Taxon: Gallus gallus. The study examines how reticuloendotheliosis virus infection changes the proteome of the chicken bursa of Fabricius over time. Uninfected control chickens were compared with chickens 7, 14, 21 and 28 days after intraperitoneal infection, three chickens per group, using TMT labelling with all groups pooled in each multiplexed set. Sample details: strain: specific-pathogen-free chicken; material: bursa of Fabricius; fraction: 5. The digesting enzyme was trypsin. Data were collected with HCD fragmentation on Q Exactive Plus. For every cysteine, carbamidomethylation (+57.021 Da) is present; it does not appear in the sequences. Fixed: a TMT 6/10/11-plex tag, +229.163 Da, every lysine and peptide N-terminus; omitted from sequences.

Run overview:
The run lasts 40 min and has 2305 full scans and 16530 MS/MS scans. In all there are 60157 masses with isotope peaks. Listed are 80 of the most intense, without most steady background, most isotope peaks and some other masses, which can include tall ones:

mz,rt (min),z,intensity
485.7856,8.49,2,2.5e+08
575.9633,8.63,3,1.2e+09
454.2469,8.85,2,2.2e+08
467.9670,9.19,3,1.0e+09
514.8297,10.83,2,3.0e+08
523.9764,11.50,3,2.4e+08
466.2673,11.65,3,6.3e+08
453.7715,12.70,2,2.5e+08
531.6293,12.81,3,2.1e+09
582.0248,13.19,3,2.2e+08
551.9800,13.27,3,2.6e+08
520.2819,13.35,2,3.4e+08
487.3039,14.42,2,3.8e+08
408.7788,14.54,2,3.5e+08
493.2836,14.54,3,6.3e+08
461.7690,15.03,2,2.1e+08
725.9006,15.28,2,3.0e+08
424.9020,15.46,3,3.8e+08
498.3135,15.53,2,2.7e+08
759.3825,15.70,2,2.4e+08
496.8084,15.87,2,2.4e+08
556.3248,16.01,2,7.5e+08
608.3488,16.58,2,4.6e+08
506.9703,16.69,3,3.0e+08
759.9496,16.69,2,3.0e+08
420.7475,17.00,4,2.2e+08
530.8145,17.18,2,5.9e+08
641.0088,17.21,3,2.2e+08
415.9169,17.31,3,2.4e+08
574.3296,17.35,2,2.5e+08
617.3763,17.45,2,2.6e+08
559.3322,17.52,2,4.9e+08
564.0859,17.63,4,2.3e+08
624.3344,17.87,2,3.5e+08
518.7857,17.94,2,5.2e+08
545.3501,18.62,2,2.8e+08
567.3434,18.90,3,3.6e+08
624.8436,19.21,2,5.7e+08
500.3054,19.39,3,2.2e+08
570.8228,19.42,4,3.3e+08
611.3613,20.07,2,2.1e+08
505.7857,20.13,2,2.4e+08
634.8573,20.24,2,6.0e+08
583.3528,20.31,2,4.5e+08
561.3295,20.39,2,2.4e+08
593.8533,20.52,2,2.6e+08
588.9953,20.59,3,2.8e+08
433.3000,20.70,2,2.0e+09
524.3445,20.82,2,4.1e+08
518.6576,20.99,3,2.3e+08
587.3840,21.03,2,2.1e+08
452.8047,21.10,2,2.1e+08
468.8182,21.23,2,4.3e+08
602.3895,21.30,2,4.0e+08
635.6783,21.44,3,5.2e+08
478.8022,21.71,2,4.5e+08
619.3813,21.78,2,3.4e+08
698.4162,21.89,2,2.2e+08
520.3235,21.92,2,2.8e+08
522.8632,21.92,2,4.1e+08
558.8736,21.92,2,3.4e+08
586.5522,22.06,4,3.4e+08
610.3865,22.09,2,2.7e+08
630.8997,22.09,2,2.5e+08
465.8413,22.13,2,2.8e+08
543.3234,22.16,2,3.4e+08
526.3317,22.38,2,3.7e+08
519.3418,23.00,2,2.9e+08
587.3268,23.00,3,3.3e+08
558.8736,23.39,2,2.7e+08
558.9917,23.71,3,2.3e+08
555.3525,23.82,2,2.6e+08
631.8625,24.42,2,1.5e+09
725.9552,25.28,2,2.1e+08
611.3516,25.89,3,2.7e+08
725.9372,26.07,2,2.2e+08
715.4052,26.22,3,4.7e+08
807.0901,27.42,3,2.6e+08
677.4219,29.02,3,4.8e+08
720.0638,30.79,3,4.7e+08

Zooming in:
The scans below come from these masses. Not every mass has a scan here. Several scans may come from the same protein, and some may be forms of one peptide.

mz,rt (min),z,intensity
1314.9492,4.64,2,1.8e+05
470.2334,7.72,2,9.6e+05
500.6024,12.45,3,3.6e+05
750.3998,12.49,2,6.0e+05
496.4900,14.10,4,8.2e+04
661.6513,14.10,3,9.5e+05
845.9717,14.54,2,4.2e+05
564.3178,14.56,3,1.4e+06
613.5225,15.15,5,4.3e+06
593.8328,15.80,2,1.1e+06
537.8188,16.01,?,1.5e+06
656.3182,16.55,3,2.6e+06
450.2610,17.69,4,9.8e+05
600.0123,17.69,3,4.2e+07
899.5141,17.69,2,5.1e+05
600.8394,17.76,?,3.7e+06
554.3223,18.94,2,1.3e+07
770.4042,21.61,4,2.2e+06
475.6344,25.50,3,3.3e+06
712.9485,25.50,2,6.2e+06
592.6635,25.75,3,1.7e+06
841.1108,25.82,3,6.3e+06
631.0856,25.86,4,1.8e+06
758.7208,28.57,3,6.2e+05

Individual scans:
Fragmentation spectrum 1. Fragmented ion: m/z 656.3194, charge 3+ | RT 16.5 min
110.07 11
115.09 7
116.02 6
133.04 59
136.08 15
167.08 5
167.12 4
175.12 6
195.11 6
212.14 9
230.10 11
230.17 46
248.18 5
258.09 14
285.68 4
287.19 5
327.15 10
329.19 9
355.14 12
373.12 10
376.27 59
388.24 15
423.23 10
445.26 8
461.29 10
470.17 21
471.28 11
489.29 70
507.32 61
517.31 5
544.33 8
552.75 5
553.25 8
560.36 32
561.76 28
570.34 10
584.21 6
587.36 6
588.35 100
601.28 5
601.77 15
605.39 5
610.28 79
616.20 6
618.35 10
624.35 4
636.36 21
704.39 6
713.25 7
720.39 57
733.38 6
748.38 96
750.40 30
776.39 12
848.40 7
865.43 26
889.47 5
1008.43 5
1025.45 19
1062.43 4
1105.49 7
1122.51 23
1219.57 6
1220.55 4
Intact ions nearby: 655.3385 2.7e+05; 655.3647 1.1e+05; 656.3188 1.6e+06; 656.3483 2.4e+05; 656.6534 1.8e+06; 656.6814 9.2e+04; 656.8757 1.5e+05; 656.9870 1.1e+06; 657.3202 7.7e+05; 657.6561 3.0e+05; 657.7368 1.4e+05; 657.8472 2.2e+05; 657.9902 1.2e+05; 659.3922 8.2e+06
Proposed peptides:
#1 GTTVCPPCDNEMK - 0.99
Fragment matches:
110.07 11 ?
115.09 7 ?
116.02 6 ?
133.04 59 imm(C(cam))
136.08 15 ?
167.08 5 ?
167.12 4 int PP-CO
175.12 6 ?
195.11 6 int PP
212.14 9 ?
230.10 11 int CP-CO
230.17 46 cleaved tag
248.18 5 ?
258.09 14 int CP
285.68 4 ?
287.19 5 b1+
327.15 10 ?
329.19 9 ?
355.14 12 int CPP
373.12 10 int PCD
376.27 59 y1+
388.24 15 b2+
423.23 10 ?
445.26 8 ?
461.29 10 a3+
470.17 21 int PPCD
471.28 11 b3-H2O+
489.29 70 b3+
507.32 61 y2+
517.31 5 ?
544.33 8 ?
552.75 5 y7-H2O++
553.25 8 y7-NH3++
560.36 32 a4+
561.76 28 y7++
570.34 10 b4-H2O+
584.21 6 int PPCDN
587.36 6 ?
588.35 100 b4+
601.28 5 y8-H2O++
601.77 15 y8-NH3++
605.39 5 ?
610.28 79 y8++
616.20 6 int PCDNE
618.35 10 y3-H2O+
624.35 4 ?
636.36 21 y3+
704.39 6 ?
713.25 7 int PPCDNE
720.39 57 a5+
733.38 6 y4-NH3+
748.38 96 b5+
750.40 30 y4+
776.39 12 ?
848.40 7 y5-NH3+
865.43 26 y5+
889.47 5 ?
1008.43 5 y6-NH3+
1025.45 19 y6+
1062.43 4 ?
1105.49 7 y7-NH3+
1122.51 23 y7+
1219.57 6 y8+
1220.55 4 ?

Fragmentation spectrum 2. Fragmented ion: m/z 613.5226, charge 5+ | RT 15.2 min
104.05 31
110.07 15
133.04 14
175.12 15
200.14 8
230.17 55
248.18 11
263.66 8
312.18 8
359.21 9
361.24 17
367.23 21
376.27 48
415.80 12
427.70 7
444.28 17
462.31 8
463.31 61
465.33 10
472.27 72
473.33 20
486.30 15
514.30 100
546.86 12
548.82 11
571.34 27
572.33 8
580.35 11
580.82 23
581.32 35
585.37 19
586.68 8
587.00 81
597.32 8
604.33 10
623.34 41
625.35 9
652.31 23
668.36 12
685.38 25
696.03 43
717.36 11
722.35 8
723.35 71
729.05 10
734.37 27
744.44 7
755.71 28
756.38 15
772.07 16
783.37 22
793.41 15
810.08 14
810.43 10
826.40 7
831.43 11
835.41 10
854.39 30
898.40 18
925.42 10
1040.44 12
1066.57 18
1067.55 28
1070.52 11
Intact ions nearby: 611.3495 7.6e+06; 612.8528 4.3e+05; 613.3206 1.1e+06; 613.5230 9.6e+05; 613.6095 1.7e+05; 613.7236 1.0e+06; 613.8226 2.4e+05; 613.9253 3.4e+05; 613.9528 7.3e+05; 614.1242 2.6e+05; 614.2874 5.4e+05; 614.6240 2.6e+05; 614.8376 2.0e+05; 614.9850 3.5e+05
Proposed peptides:
#1 GGQVNLDM[Oxidation]EDHRDEEYVKPK as its M+1 isotope - 0.95
Fragment matches:
104.05 31 imm(M)
110.07 15 imm(H)
133.04 14 ?
175.12 15 ?
200.14 8 ?
230.17 55 cleaved tag
248.18 11 ?
263.66 8 ?
312.18 8 ?
359.21 9 ?
361.24 17 ?
367.23 21 ?
376.27 48 y1+
415.80 12 y3++
427.70 7 ?
444.28 17 a3+
462.31 8 ?
463.31 61 ?
465.33 10 y4++
472.27 72 b3+
473.33 20 y2+
486.30 15 ?
514.30 100 ?
546.86 12 y5++
548.82 11 ?
571.34 27 b4+
572.33 8 ?
580.35 11 ?
580.82 23 ?
581.32 35 ?
585.37 19 ?
586.68 8 ?
587.00 81 y10+++
597.32 8 ?
604.33 10 ?
623.34 41 ?
625.35 9 y11+++
652.31 23 ?
668.36 12 y12+++
685.38 25 b5+
696.03 43 ?
717.36 11 y13+++
722.35 8 ?
723.35 71 ?
729.05 10 ?
734.37 27 ?
744.44 7 ?
755.71 28 y14+++
756.38 15 ?
772.07 16 ?
783.37 22 ?
793.41 15 y15+++
810.08 14 ?
810.43 10 ?
826.40 7 ?
831.43 11 y16+++
835.41 10 ?
854.39 30 ?
898.40 18 ?
925.42 10 ?
1040.44 12 ?
1066.57 18 ?
1067.55 28 ?
1070.52 11 ?

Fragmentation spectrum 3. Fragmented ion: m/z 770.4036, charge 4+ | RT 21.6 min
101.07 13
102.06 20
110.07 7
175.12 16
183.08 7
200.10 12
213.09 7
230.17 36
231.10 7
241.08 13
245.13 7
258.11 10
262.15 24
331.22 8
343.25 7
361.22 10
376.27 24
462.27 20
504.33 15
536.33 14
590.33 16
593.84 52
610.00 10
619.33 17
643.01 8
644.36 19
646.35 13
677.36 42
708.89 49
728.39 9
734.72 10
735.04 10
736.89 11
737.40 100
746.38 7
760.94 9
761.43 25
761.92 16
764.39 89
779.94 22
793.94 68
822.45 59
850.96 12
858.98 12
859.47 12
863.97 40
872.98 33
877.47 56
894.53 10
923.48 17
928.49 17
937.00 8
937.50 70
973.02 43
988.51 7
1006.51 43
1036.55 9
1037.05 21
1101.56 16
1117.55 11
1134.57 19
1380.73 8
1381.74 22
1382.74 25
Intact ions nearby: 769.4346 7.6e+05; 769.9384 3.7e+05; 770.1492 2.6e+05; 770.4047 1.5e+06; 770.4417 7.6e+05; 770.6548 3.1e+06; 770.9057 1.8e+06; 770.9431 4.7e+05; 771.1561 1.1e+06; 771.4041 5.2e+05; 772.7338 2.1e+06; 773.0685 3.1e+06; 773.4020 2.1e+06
Proposed peptides:
#1 LQNKEDTEGLGTEAQELSSQTVSR - 0.99
Fragment matches:
101.07 13 imm(Q)
102.06 20 imm(E)
110.07 7 ?
175.12 16 y1+
183.08 7 ?
200.10 12 int AQ
213.09 7 int TE-H2O
230.17 36 cleaved tag
231.10 7 int TE
241.08 13 ?
245.13 7 y2-NH3+
258.11 10 int QE
262.15 24 y2+
331.22 8 ?
343.25 7 b1+
361.22 10 y3+
376.27 24 ?
462.27 20 y4+
504.33 15 ?
536.33 14 b5++
590.33 16 y5+
593.84 52 b6++
610.00 10 ?
619.33 17 ?
643.01 8 ?
644.36 19 b7++
646.35 13 ?
677.36 42 y6+
708.89 49 b8++
728.39 9 b9-H2O++
734.72 10 ?
735.04 10 ?
736.89 11 ?
737.40 100 b9++
746.38 7 y7-H2O+
760.94 9 ?
761.43 25 ?
761.92 16 ?
764.39 89 y7+
779.94 22 ?
793.94 68 b10++
822.45 59 b11++
850.96 12 ?
858.98 12 ?
859.47 12 y8-H2O+
863.97 40 b12-H2O++
872.98 33 b12++
877.47 56 y8+
894.53 10 ?
923.48 17 ?
928.49 17 b13-H2O++
937.00 8 ?
937.50 70 b13++
973.02 43 b14++
988.51 7 y9-H2O+
1006.51 43 y9+
1036.55 9 ?
1037.05 21 b15++
1101.56 16 b16++
1117.55 11 y10-NH3+
1134.57 19 y10+
1380.73 8 ?
1381.74 22 ?
1382.74 25 ?

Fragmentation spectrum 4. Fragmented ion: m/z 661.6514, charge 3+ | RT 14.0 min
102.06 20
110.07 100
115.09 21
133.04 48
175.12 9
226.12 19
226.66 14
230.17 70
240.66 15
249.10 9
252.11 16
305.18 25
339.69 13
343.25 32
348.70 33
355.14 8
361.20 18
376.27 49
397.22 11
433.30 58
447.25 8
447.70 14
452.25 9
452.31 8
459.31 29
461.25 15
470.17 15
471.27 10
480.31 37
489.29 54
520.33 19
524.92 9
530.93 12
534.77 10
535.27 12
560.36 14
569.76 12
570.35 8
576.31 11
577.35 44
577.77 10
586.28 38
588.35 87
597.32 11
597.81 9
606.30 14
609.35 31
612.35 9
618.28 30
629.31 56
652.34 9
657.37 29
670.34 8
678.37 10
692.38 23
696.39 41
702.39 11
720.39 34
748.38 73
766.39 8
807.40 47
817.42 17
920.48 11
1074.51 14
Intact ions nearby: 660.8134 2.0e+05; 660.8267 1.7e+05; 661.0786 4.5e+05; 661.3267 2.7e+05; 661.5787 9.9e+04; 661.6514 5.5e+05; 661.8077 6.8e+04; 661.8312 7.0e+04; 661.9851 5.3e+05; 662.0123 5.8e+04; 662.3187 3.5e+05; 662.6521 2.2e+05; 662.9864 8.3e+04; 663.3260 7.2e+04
Relative to scan 1, the neutral mass is about 16.00 Da heavier. Recurring here: that scan's b3+, b4+, b5+ and y1+. Shifted by that mass, divided by the ion's charge: scan 1's y4+ to 766.39, y7++ to 569.76, y8++ to 618.28.
Proposed peptides:
#1 GTTVCPPCDNEM[Oxidation]K - 0.99
Fragment matches:
102.06 20 imm(E)
110.07 100 ?
115.09 21 ?
133.04 48 imm(C(cam))
175.12 9 ?
226.12 19 ?
226.66 14 ?
230.17 70 cleaved tag
240.66 15 ?
249.10 9 ?
252.11 16 ?
305.18 25 ?
339.69 13 ?
343.25 32 ?
348.70 33 ?
355.14 8 int CPP
361.20 18 ?
376.27 49 y1+
397.22 11 ?
433.30 58 ?
447.25 8 ?
447.70 14 ?
452.25 9 ?
452.31 8 ?
459.31 29 y2-CH4SO+
461.25 15 ?
470.17 15 int PPCD
471.27 10 b3-H2O+
480.31 37 ?
489.29 54 b3+
520.33 19 ?
524.92 9 ?
530.93 12 ?
534.77 10 ?
535.27 12 ?
560.36 14 a4+
569.76 12 y7++
570.35 8 ?
576.31 11 ?
577.35 44 ?
577.77 10 ?
586.28 38 y8-CH4SO++
588.35 87 b4+
597.32 11 ?
597.81 9 ?
606.30 14 ?
609.35 31 ?
612.35 9 ?
618.28 30 y8++
629.31 56 ?
652.34 9 ?
657.37 29 ?
670.34 8 ?
678.37 10 ?
692.38 23 ?
696.39 41 ?
702.39 11 y4-CH4SO+
720.39 34 a5+
748.38 73 b5+
766.39 8 y4+
807.40 47 ?
817.42 17 ?
920.48 11 ?
1074.51 14 y7-CH4SO+

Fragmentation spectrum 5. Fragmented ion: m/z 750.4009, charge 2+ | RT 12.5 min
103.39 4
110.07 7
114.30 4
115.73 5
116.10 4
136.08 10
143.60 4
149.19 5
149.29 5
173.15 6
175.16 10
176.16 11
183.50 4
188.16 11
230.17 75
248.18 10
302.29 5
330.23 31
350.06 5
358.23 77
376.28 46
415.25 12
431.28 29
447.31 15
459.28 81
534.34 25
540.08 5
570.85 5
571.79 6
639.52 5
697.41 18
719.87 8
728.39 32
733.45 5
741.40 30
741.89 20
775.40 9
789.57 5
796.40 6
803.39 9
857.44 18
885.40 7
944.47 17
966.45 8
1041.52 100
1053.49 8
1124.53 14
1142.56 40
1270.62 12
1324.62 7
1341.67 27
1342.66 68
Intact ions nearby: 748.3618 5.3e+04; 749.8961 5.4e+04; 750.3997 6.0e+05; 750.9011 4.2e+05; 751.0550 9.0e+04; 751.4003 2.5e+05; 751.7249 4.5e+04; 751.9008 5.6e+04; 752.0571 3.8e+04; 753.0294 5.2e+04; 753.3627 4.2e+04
Proposed peptides:
#1 QTPSCYSAK - 0.99
Fragment matches:
103.39 4 ?
110.07 7 ?
114.30 4 ?
115.73 5 ?
116.10 4 ?
136.08 10 imm(Y)
143.60 4 ?
149.19 5 ?
149.29 5 ?
173.15 6 ?
175.16 10 ?
176.16 11 ?
183.50 4 ?
188.16 11 ?
230.17 75 cleaved tag
248.18 10 ?
302.29 5 ?
330.23 31 a1+
350.06 5 ?
358.23 77 b1+
376.28 46 y1+
415.25 12 ?
431.28 29 a2+
447.31 15 y2+
459.28 81 b2+
534.34 25 y3+
540.08 5 ?
570.85 5 ?
571.79 6 y8++
639.52 5 ?
697.41 18 y4+
719.87 8 ?
728.39 32 ?
733.45 5 ?
741.40 30 precursor-H2O++
741.89 20 precursor-NH3++
775.40 9 a5+
789.57 5 ?
796.40 6 ?
803.39 9 b5+
857.44 18 y5+
885.40 7 ?
944.47 17 y6+
966.45 8 b6+
1041.52 100 y7+
1053.49 8 b7+
1124.53 14 b8+
1142.56 40 y8+
1270.62 12 ?
1324.62 7 ?
1341.67 27 ?
1342.66 68 ?

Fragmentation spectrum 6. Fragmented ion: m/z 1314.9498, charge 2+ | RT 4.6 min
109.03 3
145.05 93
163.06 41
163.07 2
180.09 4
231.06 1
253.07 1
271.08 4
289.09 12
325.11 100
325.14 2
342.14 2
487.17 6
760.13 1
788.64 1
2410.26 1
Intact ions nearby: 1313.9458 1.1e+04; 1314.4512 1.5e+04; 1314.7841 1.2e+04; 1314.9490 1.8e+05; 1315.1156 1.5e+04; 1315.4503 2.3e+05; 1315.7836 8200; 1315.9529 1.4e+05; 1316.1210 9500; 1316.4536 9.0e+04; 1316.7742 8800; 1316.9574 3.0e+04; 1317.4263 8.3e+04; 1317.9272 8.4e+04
Proposed peptides: none found

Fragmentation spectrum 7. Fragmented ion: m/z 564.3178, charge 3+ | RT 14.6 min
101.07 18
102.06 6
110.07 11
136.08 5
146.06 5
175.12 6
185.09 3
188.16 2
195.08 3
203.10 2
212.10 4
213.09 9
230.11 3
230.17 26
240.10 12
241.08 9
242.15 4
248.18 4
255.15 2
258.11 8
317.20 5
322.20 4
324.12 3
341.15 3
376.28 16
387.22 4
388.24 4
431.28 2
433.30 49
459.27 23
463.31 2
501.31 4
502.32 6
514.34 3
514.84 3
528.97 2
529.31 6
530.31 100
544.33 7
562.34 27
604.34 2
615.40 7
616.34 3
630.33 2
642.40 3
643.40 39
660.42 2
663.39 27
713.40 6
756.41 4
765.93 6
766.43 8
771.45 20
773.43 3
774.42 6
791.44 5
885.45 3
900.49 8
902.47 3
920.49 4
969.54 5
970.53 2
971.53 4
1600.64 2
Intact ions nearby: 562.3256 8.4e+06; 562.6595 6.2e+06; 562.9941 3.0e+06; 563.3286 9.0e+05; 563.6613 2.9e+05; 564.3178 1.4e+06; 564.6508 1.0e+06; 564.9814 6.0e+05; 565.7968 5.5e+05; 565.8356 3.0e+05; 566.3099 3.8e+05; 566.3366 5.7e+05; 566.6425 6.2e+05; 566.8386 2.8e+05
Proposed peptides:
#1 SAAAIQEQTEGK - 0.99
Fragment matches:
101.07 18 imm(Q)
102.06 6 imm(E)
110.07 11 ?
136.08 5 ?
146.06 5 ?
175.12 6 ?
185.09 3 ?
188.16 2 ?
195.08 3 ?
203.10 2 ?
212.10 4 int QT-H2O
213.09 9 ?
230.11 3 int QT
230.17 26 cleaved tag
240.10 12 int QE-H2O
241.08 9 ?
242.15 4 int IQ
248.18 4 ?
255.15 2 ?
258.11 8 int QE
317.20 5 b1+
322.20 4 ?
324.12 3 ?
341.15 3 ?
376.28 16 y1+
387.22 4 y5-H2O++
388.24 4 b2+
431.28 2 a3+
433.30 49 y2+
459.27 23 b3+
463.31 2 ?
501.31 4 ?
502.32 6 ?
514.34 3 ?
514.84 3 ?
528.97 2 ?
529.31 6 ?
530.31 100 b4+
544.33 7 y3-H2O+
562.34 27 y3+
604.34 2 ?
615.40 7 a5+
616.34 3 ?
630.33 2 ?
642.40 3 ?
643.40 39 b5+
660.42 2 ?
663.39 27 y4+
713.40 6 ?
756.41 4 ?
765.93 6 ?
766.43 8 ?
771.45 20 b6+
773.43 3 y5-H2O+
774.42 6 y5-NH3+
791.44 5 y5+
885.45 3 ?
900.49 8 b7+
902.47 3 y6-H2O+
920.49 4 y6+
969.54 5 ?
970.53 2 ?
971.53 4 ?
1600.64 2 ?

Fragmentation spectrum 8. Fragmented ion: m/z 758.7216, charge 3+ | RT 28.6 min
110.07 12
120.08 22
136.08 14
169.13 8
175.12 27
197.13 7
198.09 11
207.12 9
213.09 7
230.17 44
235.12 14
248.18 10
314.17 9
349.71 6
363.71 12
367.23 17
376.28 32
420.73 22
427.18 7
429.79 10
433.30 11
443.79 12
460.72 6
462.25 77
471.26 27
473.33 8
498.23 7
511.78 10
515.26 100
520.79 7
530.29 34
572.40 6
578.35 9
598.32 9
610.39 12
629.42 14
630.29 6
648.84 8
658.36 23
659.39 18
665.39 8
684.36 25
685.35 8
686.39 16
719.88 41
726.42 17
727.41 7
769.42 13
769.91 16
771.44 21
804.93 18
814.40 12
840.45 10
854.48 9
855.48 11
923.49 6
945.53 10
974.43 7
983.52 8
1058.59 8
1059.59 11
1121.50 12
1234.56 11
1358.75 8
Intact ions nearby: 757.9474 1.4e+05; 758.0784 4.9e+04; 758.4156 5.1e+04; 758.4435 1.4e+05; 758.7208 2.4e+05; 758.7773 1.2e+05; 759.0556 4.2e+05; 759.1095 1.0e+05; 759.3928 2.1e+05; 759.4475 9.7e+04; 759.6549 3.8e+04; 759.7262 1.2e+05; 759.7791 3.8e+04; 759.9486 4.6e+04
Proposed peptides:
#1 HYPVNTVIFCALDPQDR - 0.99
Fragment matches:
110.07 12 imm(H)
120.08 22 imm(F)
136.08 14 imm(Y)
169.13 8 int PV-CO
175.12 27 y1+
197.13 7 int PV
198.09 11 ?
207.12 9 ?
213.09 7 int DP
230.17 44 cleaved tag
235.12 14 ?
248.18 10 ?
314.17 9 b3++
349.71 6 ?
363.71 12 b4++
367.23 17 b1+
376.28 32 ?
420.73 22 b5++
427.18 7 ?
429.79 10 ?
433.30 11 ?
443.79 12 ?
460.72 6 ?
462.25 77 b6-H2O++
471.26 27 b6++
473.33 8 ?
498.23 7 y4-NH3+
511.78 10 b7-H2O++
515.26 100 y4+
520.79 7 b7++
530.29 34 b2+
572.40 6 ?
578.35 9 ?
598.32 9 ?
610.39 12 ?
629.42 14 ?
630.29 6 y5+
648.84 8 ?
658.36 23 ?
659.39 18 ?
665.39 8 ?
684.36 25 ?
685.35 8 ?
686.39 16 ?
719.88 41 ?
726.42 17 b4+
727.41 7 ?
769.42 13 ?
769.91 16 ?
771.44 21 ?
804.93 18 ?
814.40 12 y7+
840.45 10 b5+
854.48 9 ?
855.48 11 ?
923.49 6 b6-H2O+
945.53 10 ?
974.43 7 y8+
983.52 8 ?
1058.59 8 ?
1059.59 11 ?
1121.50 12 y9+
1234.56 11 ?
1358.75 8 ?

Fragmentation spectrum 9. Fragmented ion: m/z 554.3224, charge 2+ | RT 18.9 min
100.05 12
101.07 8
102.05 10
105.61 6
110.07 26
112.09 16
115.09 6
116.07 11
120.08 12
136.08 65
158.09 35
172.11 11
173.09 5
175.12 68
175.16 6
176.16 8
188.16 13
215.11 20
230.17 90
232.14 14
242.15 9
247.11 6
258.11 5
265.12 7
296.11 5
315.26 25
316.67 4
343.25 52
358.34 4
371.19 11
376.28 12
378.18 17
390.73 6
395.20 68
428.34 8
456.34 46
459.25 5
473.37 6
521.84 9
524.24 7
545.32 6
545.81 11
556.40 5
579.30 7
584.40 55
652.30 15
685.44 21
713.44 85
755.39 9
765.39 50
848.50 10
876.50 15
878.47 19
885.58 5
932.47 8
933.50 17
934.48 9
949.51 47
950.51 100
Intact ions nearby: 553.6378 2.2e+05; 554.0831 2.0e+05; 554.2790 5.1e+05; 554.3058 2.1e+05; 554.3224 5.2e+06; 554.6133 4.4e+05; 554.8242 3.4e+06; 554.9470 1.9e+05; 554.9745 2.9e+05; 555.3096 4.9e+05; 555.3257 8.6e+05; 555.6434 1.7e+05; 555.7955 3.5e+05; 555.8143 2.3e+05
Proposed peptides:
#1 LLQEYGR - 0.99
Fragment matches:
100.05 12 ?
101.07 8 imm(Q)
102.05 10 imm(E)
105.61 6 ?
110.07 26 ?
112.09 16 imm(R-NH3)
115.09 6 ?
116.07 11 ?
120.08 12 ?
136.08 65 imm(Y)
158.09 35 y1-NH3+
172.11 11 ?
173.09 5 ?
175.12 68 y1+
175.16 6 ?
176.16 8 ?
188.16 13 ?
215.11 20 y2-NH3+
230.17 90 cleaved tag
232.14 14 y2+
242.15 9 int LQ
247.11 6 ?
258.11 5 int QE
265.12 7 ?
296.11 5 ?
315.26 25 a1+
316.67 4 ?
343.25 52 b1+
358.34 4 ?
371.19 11 int LQE
376.28 12 ?
378.18 17 y3-NH3+
390.73 6 ?
395.20 68 y3+
428.34 8 a2+
456.34 46 b2+
459.25 5 ?
473.37 6 ?
521.84 9 ?
524.24 7 y4+
545.32 6 precursor-H2O++
545.81 11 ?
556.40 5 a3+
579.30 7 ?
584.40 55 b3+
652.30 15 y5+
685.44 21 a4+
713.44 85 b4+
755.39 9 ?
765.39 50 y6+
848.50 10 a5+
876.50 15 b5+
878.47 19 ?
885.58 5 ?
932.47 8 ?
933.50 17 ?
934.48 9 ?
949.51 47 ?
950.51 100 ?

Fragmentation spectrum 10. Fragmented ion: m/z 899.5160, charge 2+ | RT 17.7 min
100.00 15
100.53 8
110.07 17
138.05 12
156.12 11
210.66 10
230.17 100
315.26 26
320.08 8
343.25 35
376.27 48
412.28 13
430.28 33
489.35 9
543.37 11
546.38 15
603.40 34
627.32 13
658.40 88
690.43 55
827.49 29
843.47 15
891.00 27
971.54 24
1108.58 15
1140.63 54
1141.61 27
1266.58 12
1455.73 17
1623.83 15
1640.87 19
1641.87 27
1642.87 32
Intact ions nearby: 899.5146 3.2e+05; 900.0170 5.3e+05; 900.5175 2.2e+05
Proposed peptides:
#1 LSIDGQQHSGGLK - 0.99
Fragment matches:
100.00 15 ?
100.53 8 ?
110.07 17 imm(H)
138.05 12 ?
156.12 11 ?
210.66 10 ?
230.17 100 cleaved tag
315.26 26 a1+
320.08 8 ?
343.25 35 b1+
376.27 48 y1+
412.28 13 b2-H2O+
430.28 33 b2+
489.35 9 ?
543.37 11 b3+
546.38 15 y3+
603.40 34 y4+
627.32 13 ?
658.40 88 b4+
690.43 55 y5+
827.49 29 y6+
843.47 15 b6+
891.00 27 precursor-NH3++
971.54 24 b7+
1108.58 15 b8+
1140.63 54 y9+
1141.61 27 ?
1266.58 12 ?
1455.73 17 ?
1623.83 15 ?
1640.87 19 ?
1641.87 27 ?
1642.87 32 ?

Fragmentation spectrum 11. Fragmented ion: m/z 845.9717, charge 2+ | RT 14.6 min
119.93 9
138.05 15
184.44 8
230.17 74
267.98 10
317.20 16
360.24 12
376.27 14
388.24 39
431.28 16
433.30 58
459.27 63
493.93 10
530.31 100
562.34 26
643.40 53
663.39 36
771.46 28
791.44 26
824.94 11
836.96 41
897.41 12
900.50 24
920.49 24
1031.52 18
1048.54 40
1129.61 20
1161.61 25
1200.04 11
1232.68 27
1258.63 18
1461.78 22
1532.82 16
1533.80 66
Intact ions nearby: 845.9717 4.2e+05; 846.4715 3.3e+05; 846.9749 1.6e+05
The same neutral mass as scan 7, in a different charge state and at about the same time. Recurring here: scan 7's b6+, b7+, y1+, y2+, y3+, y4+, y5+ and y6+.
Proposed peptides:
#1 SAAAIQEQTEGK - 0.99
Fragment matches:
119.93 9 ?
138.05 15 ?
184.44 8 ?
230.17 74 cleaved tag
267.98 10 ?
317.20 16 b1+
360.24 12 a2+
376.27 14 y1+
388.24 39 b2+
431.28 16 a3+
433.30 58 y2+
459.27 63 b3+
493.93 10 ?
530.31 100 b4+
562.34 26 y3+
643.40 53 b5+
663.39 36 y4+
771.46 28 b6+
791.44 26 y5+
824.94 11 ?
836.96 41 precursor-H2O++
897.41 12 ?
900.50 24 b7+
920.49 24 y6+
1031.52 18 y7-NH3+
1048.54 40 y7+
1129.61 20 b9+
1161.61 25 y8+
1200.04 11 ?
1232.68 27 y9+
1258.63 18 b10+
1461.78 22 ?
1532.82 16 ?
1533.80 66 ?

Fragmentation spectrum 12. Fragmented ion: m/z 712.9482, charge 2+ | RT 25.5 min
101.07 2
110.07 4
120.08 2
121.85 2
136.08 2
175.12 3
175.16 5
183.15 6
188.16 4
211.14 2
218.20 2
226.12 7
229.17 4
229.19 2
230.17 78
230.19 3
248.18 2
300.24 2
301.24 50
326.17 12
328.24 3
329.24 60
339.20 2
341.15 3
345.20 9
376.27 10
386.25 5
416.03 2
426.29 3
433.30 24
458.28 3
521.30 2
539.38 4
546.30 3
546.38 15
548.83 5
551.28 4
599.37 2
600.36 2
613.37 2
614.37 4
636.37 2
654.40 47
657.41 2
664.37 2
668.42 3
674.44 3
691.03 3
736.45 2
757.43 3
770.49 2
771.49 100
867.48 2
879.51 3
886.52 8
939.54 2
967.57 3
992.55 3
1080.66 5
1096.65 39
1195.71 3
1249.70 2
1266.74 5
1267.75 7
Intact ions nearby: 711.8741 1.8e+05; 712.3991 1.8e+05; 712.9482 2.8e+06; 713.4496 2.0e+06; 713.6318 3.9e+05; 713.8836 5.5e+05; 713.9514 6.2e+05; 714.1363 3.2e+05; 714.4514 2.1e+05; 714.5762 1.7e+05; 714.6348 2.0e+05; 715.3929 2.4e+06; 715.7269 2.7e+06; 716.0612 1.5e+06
Proposed peptides:
#1 VPLDPQIGK - 0.99
Fragment matches:
101.07 2 imm(Q)
110.07 4 ?
120.08 2 ?
121.85 2 ?
136.08 2 ?
175.12 3 ?
175.16 5 ?
183.15 6 int PL-CO
188.16 4 ?
211.14 2 int PL
218.20 2 ?
226.12 7 int PQ
229.17 4 ?
229.19 2 ?
230.17 78 cleaved tag
230.19 3 ?
248.18 2 ?
300.24 2 ?
301.24 50 a1+
326.17 12 int PLD
328.24 3 ?
329.24 60 b1+
339.20 2 int PQI
341.15 3 int DPQ
345.20 9 ?
376.27 10 y1+
386.25 5 y5++
416.03 2 ?
426.29 3 b2+
433.30 24 y2+
458.28 3 ?
521.30 2 ?
539.38 4 b3+
546.30 3 ?
546.38 15 y3+
548.83 5 y8++
551.28 4 int PLDPQ
599.37 2 ?
600.36 2 ?
613.37 2 ?
614.37 4 ?
636.37 2 ?
654.40 47 b4+
657.41 2 y4-NH3+
664.37 2 int PLDPQI
668.42 3 ?
674.44 3 y4+
691.03 3 ?
736.45 2 ?
757.43 3 ?
770.49 2 ?
771.49 100 y5+
867.48 2 ?
879.51 3 b6+
886.52 8 y6+
939.54 2 ?
967.57 3 ?
992.55 3 ?
1080.66 5 ?
1096.65 39 y8+
1195.71 3 ?
1249.70 2 ?
1266.74 5 ?
1267.75 7 ?

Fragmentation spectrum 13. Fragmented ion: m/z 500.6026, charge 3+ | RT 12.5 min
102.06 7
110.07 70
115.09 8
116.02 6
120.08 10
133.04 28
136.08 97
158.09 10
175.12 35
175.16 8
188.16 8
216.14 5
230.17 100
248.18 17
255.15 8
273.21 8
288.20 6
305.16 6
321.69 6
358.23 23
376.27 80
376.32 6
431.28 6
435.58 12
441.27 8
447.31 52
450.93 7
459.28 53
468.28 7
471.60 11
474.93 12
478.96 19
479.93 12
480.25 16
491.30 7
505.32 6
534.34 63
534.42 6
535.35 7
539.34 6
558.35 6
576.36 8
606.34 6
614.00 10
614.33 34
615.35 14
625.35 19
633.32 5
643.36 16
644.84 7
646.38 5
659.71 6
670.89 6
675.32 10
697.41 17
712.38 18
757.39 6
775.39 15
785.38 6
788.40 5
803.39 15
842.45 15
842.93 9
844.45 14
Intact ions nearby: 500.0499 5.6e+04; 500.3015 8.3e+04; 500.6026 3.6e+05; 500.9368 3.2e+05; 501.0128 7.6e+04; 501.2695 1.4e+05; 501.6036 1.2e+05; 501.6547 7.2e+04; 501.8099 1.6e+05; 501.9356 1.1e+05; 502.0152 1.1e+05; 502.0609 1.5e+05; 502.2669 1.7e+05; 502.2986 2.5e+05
Same neutral mass as scan 5, in a different charge state and at about the same time. Recurring here: that scan's b1+, b2+, b5+, y1+, y2+, y3+ and y4+.
Proposed peptides:
#1 QTPSCYSAK - 0.99
Fragment matches:
102.06 7 ?
110.07 70 ?
115.09 8 ?
116.02 6 ?
120.08 10 ?
133.04 28 imm(C(cam))
136.08 97 imm(Y)
158.09 10 ?
175.12 35 ?
175.16 8 ?
188.16 8 ?
216.14 5 ?
230.17 100 cleaved tag
248.18 17 ?
255.15 8 ?
273.21 8 ?
288.20 6 ?
305.16 6 ?
321.69 6 ?
358.23 23 b1+
376.27 80 y1+
376.32 6 ?
431.28 6 a2+
435.58 12 ?
441.27 8 b2-H2O+
447.31 52 y2+
450.93 7 ?
459.28 53 b2+
468.28 7 ?
471.60 11 ?
474.93 12 ?
478.96 19 ?
479.93 12 ?
480.25 16 ?
491.30 7 ?
505.32 6 ?
534.34 63 y3+
534.42 6 ?
535.35 7 ?
539.34 6 ?
558.35 6 ?
576.36 8 ?
606.34 6 ?
614.00 10 ?
614.33 34 ?
615.35 14 ?
625.35 19 b4-H2O+
633.32 5 ?
643.36 16 b4+
644.84 7 ?
646.38 5 ?
659.71 6 ?
670.89 6 ?
675.32 10 ?
697.41 17 y4+
712.38 18 ?
757.39 6 ?
775.39 15 a5+
785.38 6 b5-H2O+
788.40 5 ?
803.39 15 b5+
842.45 15 ?
842.93 9 ?
844.45 14 ?

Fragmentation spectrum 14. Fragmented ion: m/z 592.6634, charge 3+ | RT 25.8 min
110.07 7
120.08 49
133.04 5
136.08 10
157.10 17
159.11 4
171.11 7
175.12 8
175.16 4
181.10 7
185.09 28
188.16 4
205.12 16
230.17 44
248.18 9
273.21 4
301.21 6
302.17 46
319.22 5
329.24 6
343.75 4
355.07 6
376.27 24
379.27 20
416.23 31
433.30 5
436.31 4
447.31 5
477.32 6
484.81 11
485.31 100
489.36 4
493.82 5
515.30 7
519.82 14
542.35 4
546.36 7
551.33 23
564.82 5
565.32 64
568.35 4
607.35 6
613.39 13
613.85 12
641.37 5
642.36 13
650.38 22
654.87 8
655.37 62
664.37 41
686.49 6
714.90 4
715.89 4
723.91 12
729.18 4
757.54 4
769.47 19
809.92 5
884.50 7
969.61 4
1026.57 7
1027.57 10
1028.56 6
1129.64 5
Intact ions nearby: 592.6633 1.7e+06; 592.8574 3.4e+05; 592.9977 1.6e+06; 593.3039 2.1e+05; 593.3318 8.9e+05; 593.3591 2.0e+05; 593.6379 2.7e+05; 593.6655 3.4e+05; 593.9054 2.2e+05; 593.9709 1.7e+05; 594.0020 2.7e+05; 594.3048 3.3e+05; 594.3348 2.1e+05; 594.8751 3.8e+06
Proposed peptides:
#1 VKAPDCPTFPSV - 0.99
Fragment matches:
110.07 7 ?
120.08 49 imm(F)
133.04 5 imm(C(cam))
136.08 10 ?
157.10 17 int PS-CO
159.11 4 ?
171.11 7 ?
175.12 8 ?
175.16 4 ?
181.10 7 ?
185.09 28 int PS
188.16 4 ?
205.12 16 y2+
230.17 44 cleaved tag
248.18 9 ?
273.21 4 ?
301.21 6 ?
302.17 46 y3+
319.22 5 ?
329.24 6 b1+
343.75 4 b2++
355.07 6 ?
376.27 24 ?
379.27 20 b3++
416.23 31 ?
433.30 5 ?
436.31 4 ?
447.31 5 ?
477.32 6 ?
484.81 11 ?
485.31 100 b5++
489.36 4 ?
493.82 5 ?
515.30 7 ?
519.82 14 ?
542.35 4 ?
546.36 7 ?
551.33 23 ?
564.82 5 ?
565.32 64 b6++
568.35 4 ?
607.35 6 ?
613.39 13 ?
613.85 12 b7++
641.37 5 ?
642.36 13 ?
650.38 22 ?
654.87 8 ?
655.37 62 b8-H2O++
664.37 41 b8++
686.49 6 b2+
714.90 4 ?
715.89 4 ?
723.91 12 ?
729.18 4 ?
757.54 4 b3+
769.47 19 ?
809.92 5 ?
884.50 7 ?
969.61 4 b5+
1026.57 7 ?
1027.57 10 ?
1028.56 6 ?
1129.64 5 b6+

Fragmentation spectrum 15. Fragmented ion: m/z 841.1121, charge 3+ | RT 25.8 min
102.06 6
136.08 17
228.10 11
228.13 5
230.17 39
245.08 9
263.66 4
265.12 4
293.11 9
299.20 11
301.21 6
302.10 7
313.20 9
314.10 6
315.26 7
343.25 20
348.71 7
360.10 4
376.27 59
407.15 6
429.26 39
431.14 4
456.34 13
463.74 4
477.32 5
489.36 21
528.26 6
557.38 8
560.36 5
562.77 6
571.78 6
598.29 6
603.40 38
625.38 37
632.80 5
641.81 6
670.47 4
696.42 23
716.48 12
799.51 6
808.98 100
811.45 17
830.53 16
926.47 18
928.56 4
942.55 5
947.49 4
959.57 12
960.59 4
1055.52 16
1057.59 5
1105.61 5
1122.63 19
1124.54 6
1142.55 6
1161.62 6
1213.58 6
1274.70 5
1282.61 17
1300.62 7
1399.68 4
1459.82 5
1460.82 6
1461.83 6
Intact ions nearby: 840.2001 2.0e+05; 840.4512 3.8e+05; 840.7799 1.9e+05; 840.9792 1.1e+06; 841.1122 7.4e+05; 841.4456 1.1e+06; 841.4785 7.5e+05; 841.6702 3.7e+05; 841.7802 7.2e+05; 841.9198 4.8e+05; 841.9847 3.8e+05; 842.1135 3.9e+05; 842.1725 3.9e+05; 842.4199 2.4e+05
Proposed peptides:
#1 AQPVADDESASVYENLNIK - 0.99
Fragment matches:
102.06 6 imm(E)
136.08 17 imm(Y)
228.10 11 ?
228.13 5 int NL
230.17 39 cleaved tag
245.08 9 int DE
263.66 4 ?
265.12 4 int YE-CO
293.11 9 int YE
299.20 11 ?
301.21 6 b1+
302.10 7 int ADD
313.20 9 ?
314.10 6 ?
315.26 7 ?
343.25 20 ?
348.71 7 ?
360.10 4 int DDE
376.27 59 y1+
407.15 6 int YEN
429.26 39 b2+
431.14 4 int ADDE
456.34 13 ?
463.74 4 ?
477.32 5 ?
489.36 21 y2+
528.26 6 ?
557.38 8 ?
560.36 5 ?
562.77 6 ?
571.78 6 ?
598.29 6 ?
603.40 38 y3+
625.38 37 b4+
632.80 5 ?
641.81 6 ?
670.47 4 ?
696.42 23 b5+
716.48 12 y4+
799.51 6 ?
808.98 100 ?
811.45 17 b6+
830.53 16 y5+
926.47 18 b7+
928.56 4 ?
942.55 5 y6-NH3+
947.49 4 ?
959.57 12 y6+
960.59 4 ?
1055.52 16 b8+
1057.59 5 ?
1105.61 5 y7-NH3+
1122.63 19 y7+
1124.54 6 b9-H2O+
1142.55 6 b9+
1161.62 6 ?
1213.58 6 b10+
1274.70 5 ?
1282.61 17 b11-H2O+
1300.62 7 b11+
1399.68 4 b12+
1459.82 5 ?
1460.82 6 ?
1461.83 6 ?

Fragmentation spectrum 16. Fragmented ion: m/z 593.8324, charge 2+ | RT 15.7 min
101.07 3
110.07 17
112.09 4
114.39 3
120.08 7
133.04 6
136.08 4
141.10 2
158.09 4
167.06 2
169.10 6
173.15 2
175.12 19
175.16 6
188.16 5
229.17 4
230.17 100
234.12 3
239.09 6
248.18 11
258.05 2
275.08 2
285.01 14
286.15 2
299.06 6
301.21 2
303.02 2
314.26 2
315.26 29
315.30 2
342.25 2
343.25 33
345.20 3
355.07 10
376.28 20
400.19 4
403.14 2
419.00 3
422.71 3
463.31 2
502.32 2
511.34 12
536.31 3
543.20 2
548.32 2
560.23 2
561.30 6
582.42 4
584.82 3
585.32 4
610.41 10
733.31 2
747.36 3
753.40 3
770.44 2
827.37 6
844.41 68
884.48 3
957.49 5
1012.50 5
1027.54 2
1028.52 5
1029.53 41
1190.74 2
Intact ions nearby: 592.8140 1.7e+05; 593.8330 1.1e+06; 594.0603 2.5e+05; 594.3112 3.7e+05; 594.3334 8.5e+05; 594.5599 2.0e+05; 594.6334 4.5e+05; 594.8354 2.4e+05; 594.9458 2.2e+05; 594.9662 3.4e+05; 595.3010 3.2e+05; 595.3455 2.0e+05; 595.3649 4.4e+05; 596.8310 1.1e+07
Proposed peptides:
#1 LPAVCNQR - 0.99
Fragment matches:
101.07 3 imm(Q)
110.07 17 ?
112.09 4 imm(R-NH3)
114.39 3 ?
120.08 7 ?
133.04 6 imm(C(cam))
136.08 4 ?
141.10 2 ?
158.09 4 y1-NH3+
167.06 2 ?
169.10 6 ?
173.15 2 ?
175.12 19 y1+
175.16 6 ?
188.16 5 ?
229.17 4 ?
230.17 100 cleaved tag
234.12 3 ?
239.09 6 ?
248.18 11 ?
258.05 2 ?
275.08 2 ?
285.01 14 ?
286.15 2 y2-NH3+
299.06 6 ?
301.21 2 ?
303.02 2 ?
314.26 2 ?
315.26 29 a1+
315.30 2 ?
342.25 2 ?
343.25 33 b1+
345.20 3 ?
355.07 10 ?
376.28 20 ?
400.19 4 y3-NH3+
403.14 2 int CNQ
419.00 3 ?
422.71 3 y7++
463.31 2 ?
502.32 2 ?
511.34 12 b3+
536.31 3 ?
543.20 2 ?
548.32 2 ?
560.23 2 y4-NH3+
561.30 6 ?
582.42 4 a4+
584.82 3 precursor-H2O++
585.32 4 precursor-NH3++
610.41 10 b4+
733.31 2 ?
747.36 3 y6+
753.40 3 ?
770.44 2 b5+
827.37 6 y7-NH3+
844.41 68 y7+
884.48 3 b6+
957.49 5 ?
1012.50 5 ?
1027.54 2 ?
1028.52 5 ?
1029.53 41 ?
1190.74 2 ?

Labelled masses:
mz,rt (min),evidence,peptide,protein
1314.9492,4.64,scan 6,unknown,-
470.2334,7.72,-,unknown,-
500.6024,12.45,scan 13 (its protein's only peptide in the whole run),QTPSCYSAK,RIOK1 (rests on one peptide)
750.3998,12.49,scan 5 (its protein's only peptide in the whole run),QTPSCYSAK,RIOK1 (rests on one peptide)
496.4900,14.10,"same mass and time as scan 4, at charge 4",GTTVCPPCDNEM[Oxidation]K,SFRP1
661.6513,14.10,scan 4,GTTVCPPCDNEM[Oxidation]K,SFRP1
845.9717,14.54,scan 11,SAAAIQEQTEGK,GNL3
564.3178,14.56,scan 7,SAAAIQEQTEGK,GNL3
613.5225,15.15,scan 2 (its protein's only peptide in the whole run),GGQVNLDM[Oxidation]EDHRDEEYVKPK as its M+1 isotope,NSFL1C (rests on one peptide)
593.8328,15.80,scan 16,LPAVCNQR,INCENP
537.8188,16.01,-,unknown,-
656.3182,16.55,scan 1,GTTVCPPCDNEMK,SFRP1
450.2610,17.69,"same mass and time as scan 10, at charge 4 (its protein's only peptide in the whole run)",LSIDGQQHSGGLK,Fibrinogen gamma chain (O93568) (rests on one peptide)
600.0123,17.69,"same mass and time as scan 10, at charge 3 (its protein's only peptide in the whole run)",LSIDGQQHSGGLK,Fibrinogen gamma chain (O93568) (rests on one peptide)
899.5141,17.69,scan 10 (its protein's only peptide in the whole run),LSIDGQQHSGGLK,Fibrinogen gamma chain (O93568) (rests on one peptide)
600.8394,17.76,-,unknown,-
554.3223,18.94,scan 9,LLQEYGR,GNL3
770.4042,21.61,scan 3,LQNKEDTEGLGTEAQELSSQTVSR,INCENP
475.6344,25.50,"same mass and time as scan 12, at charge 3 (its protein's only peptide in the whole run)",VPLDPQIGK,NUBP1 (rests on one peptide)
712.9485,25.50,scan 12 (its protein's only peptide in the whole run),VPLDPQIGK,NUBP1 (rests on one peptide)
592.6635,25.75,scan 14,VKAPDCPTFPSV,SFRP1
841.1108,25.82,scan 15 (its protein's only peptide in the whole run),AQPVADDESASVYENLNIK,Tyrosine-protein phosphatase non-receptor type (A0A8V0ZLS3) (rests on one peptide)
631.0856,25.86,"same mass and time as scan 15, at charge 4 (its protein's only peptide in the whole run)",AQPVADDESASVYENLNIK,Tyrosine-protein phosphatase non-receptor type (A0A8V0ZLS3) (rests on one peptide)
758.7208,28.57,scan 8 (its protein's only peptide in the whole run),HYPVNTVIFCALDPQDR,TNS3 (rests on one peptide)

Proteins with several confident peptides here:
- Scans 1, 4 and 14: 2 peptides of Secreted frizzled-related protein 1 (SFRP1, Q9DEQ4). These scans cover residues 182-194 and 301-312 of its 314 residues.
- Scans 3 and 16: 2 peptides of Inner centromere protein (INCENP, A0A8V1A7E1). These scans cover residues 10-17 and 105-128 of its 936 residues.
- Scans 7, 9 and 11: 2 peptides of Guanine nucleotide-binding protein-like 3 (GNL3, F1NLK0). These scans cover residues 97-108 and 244-250 of its 568 residues.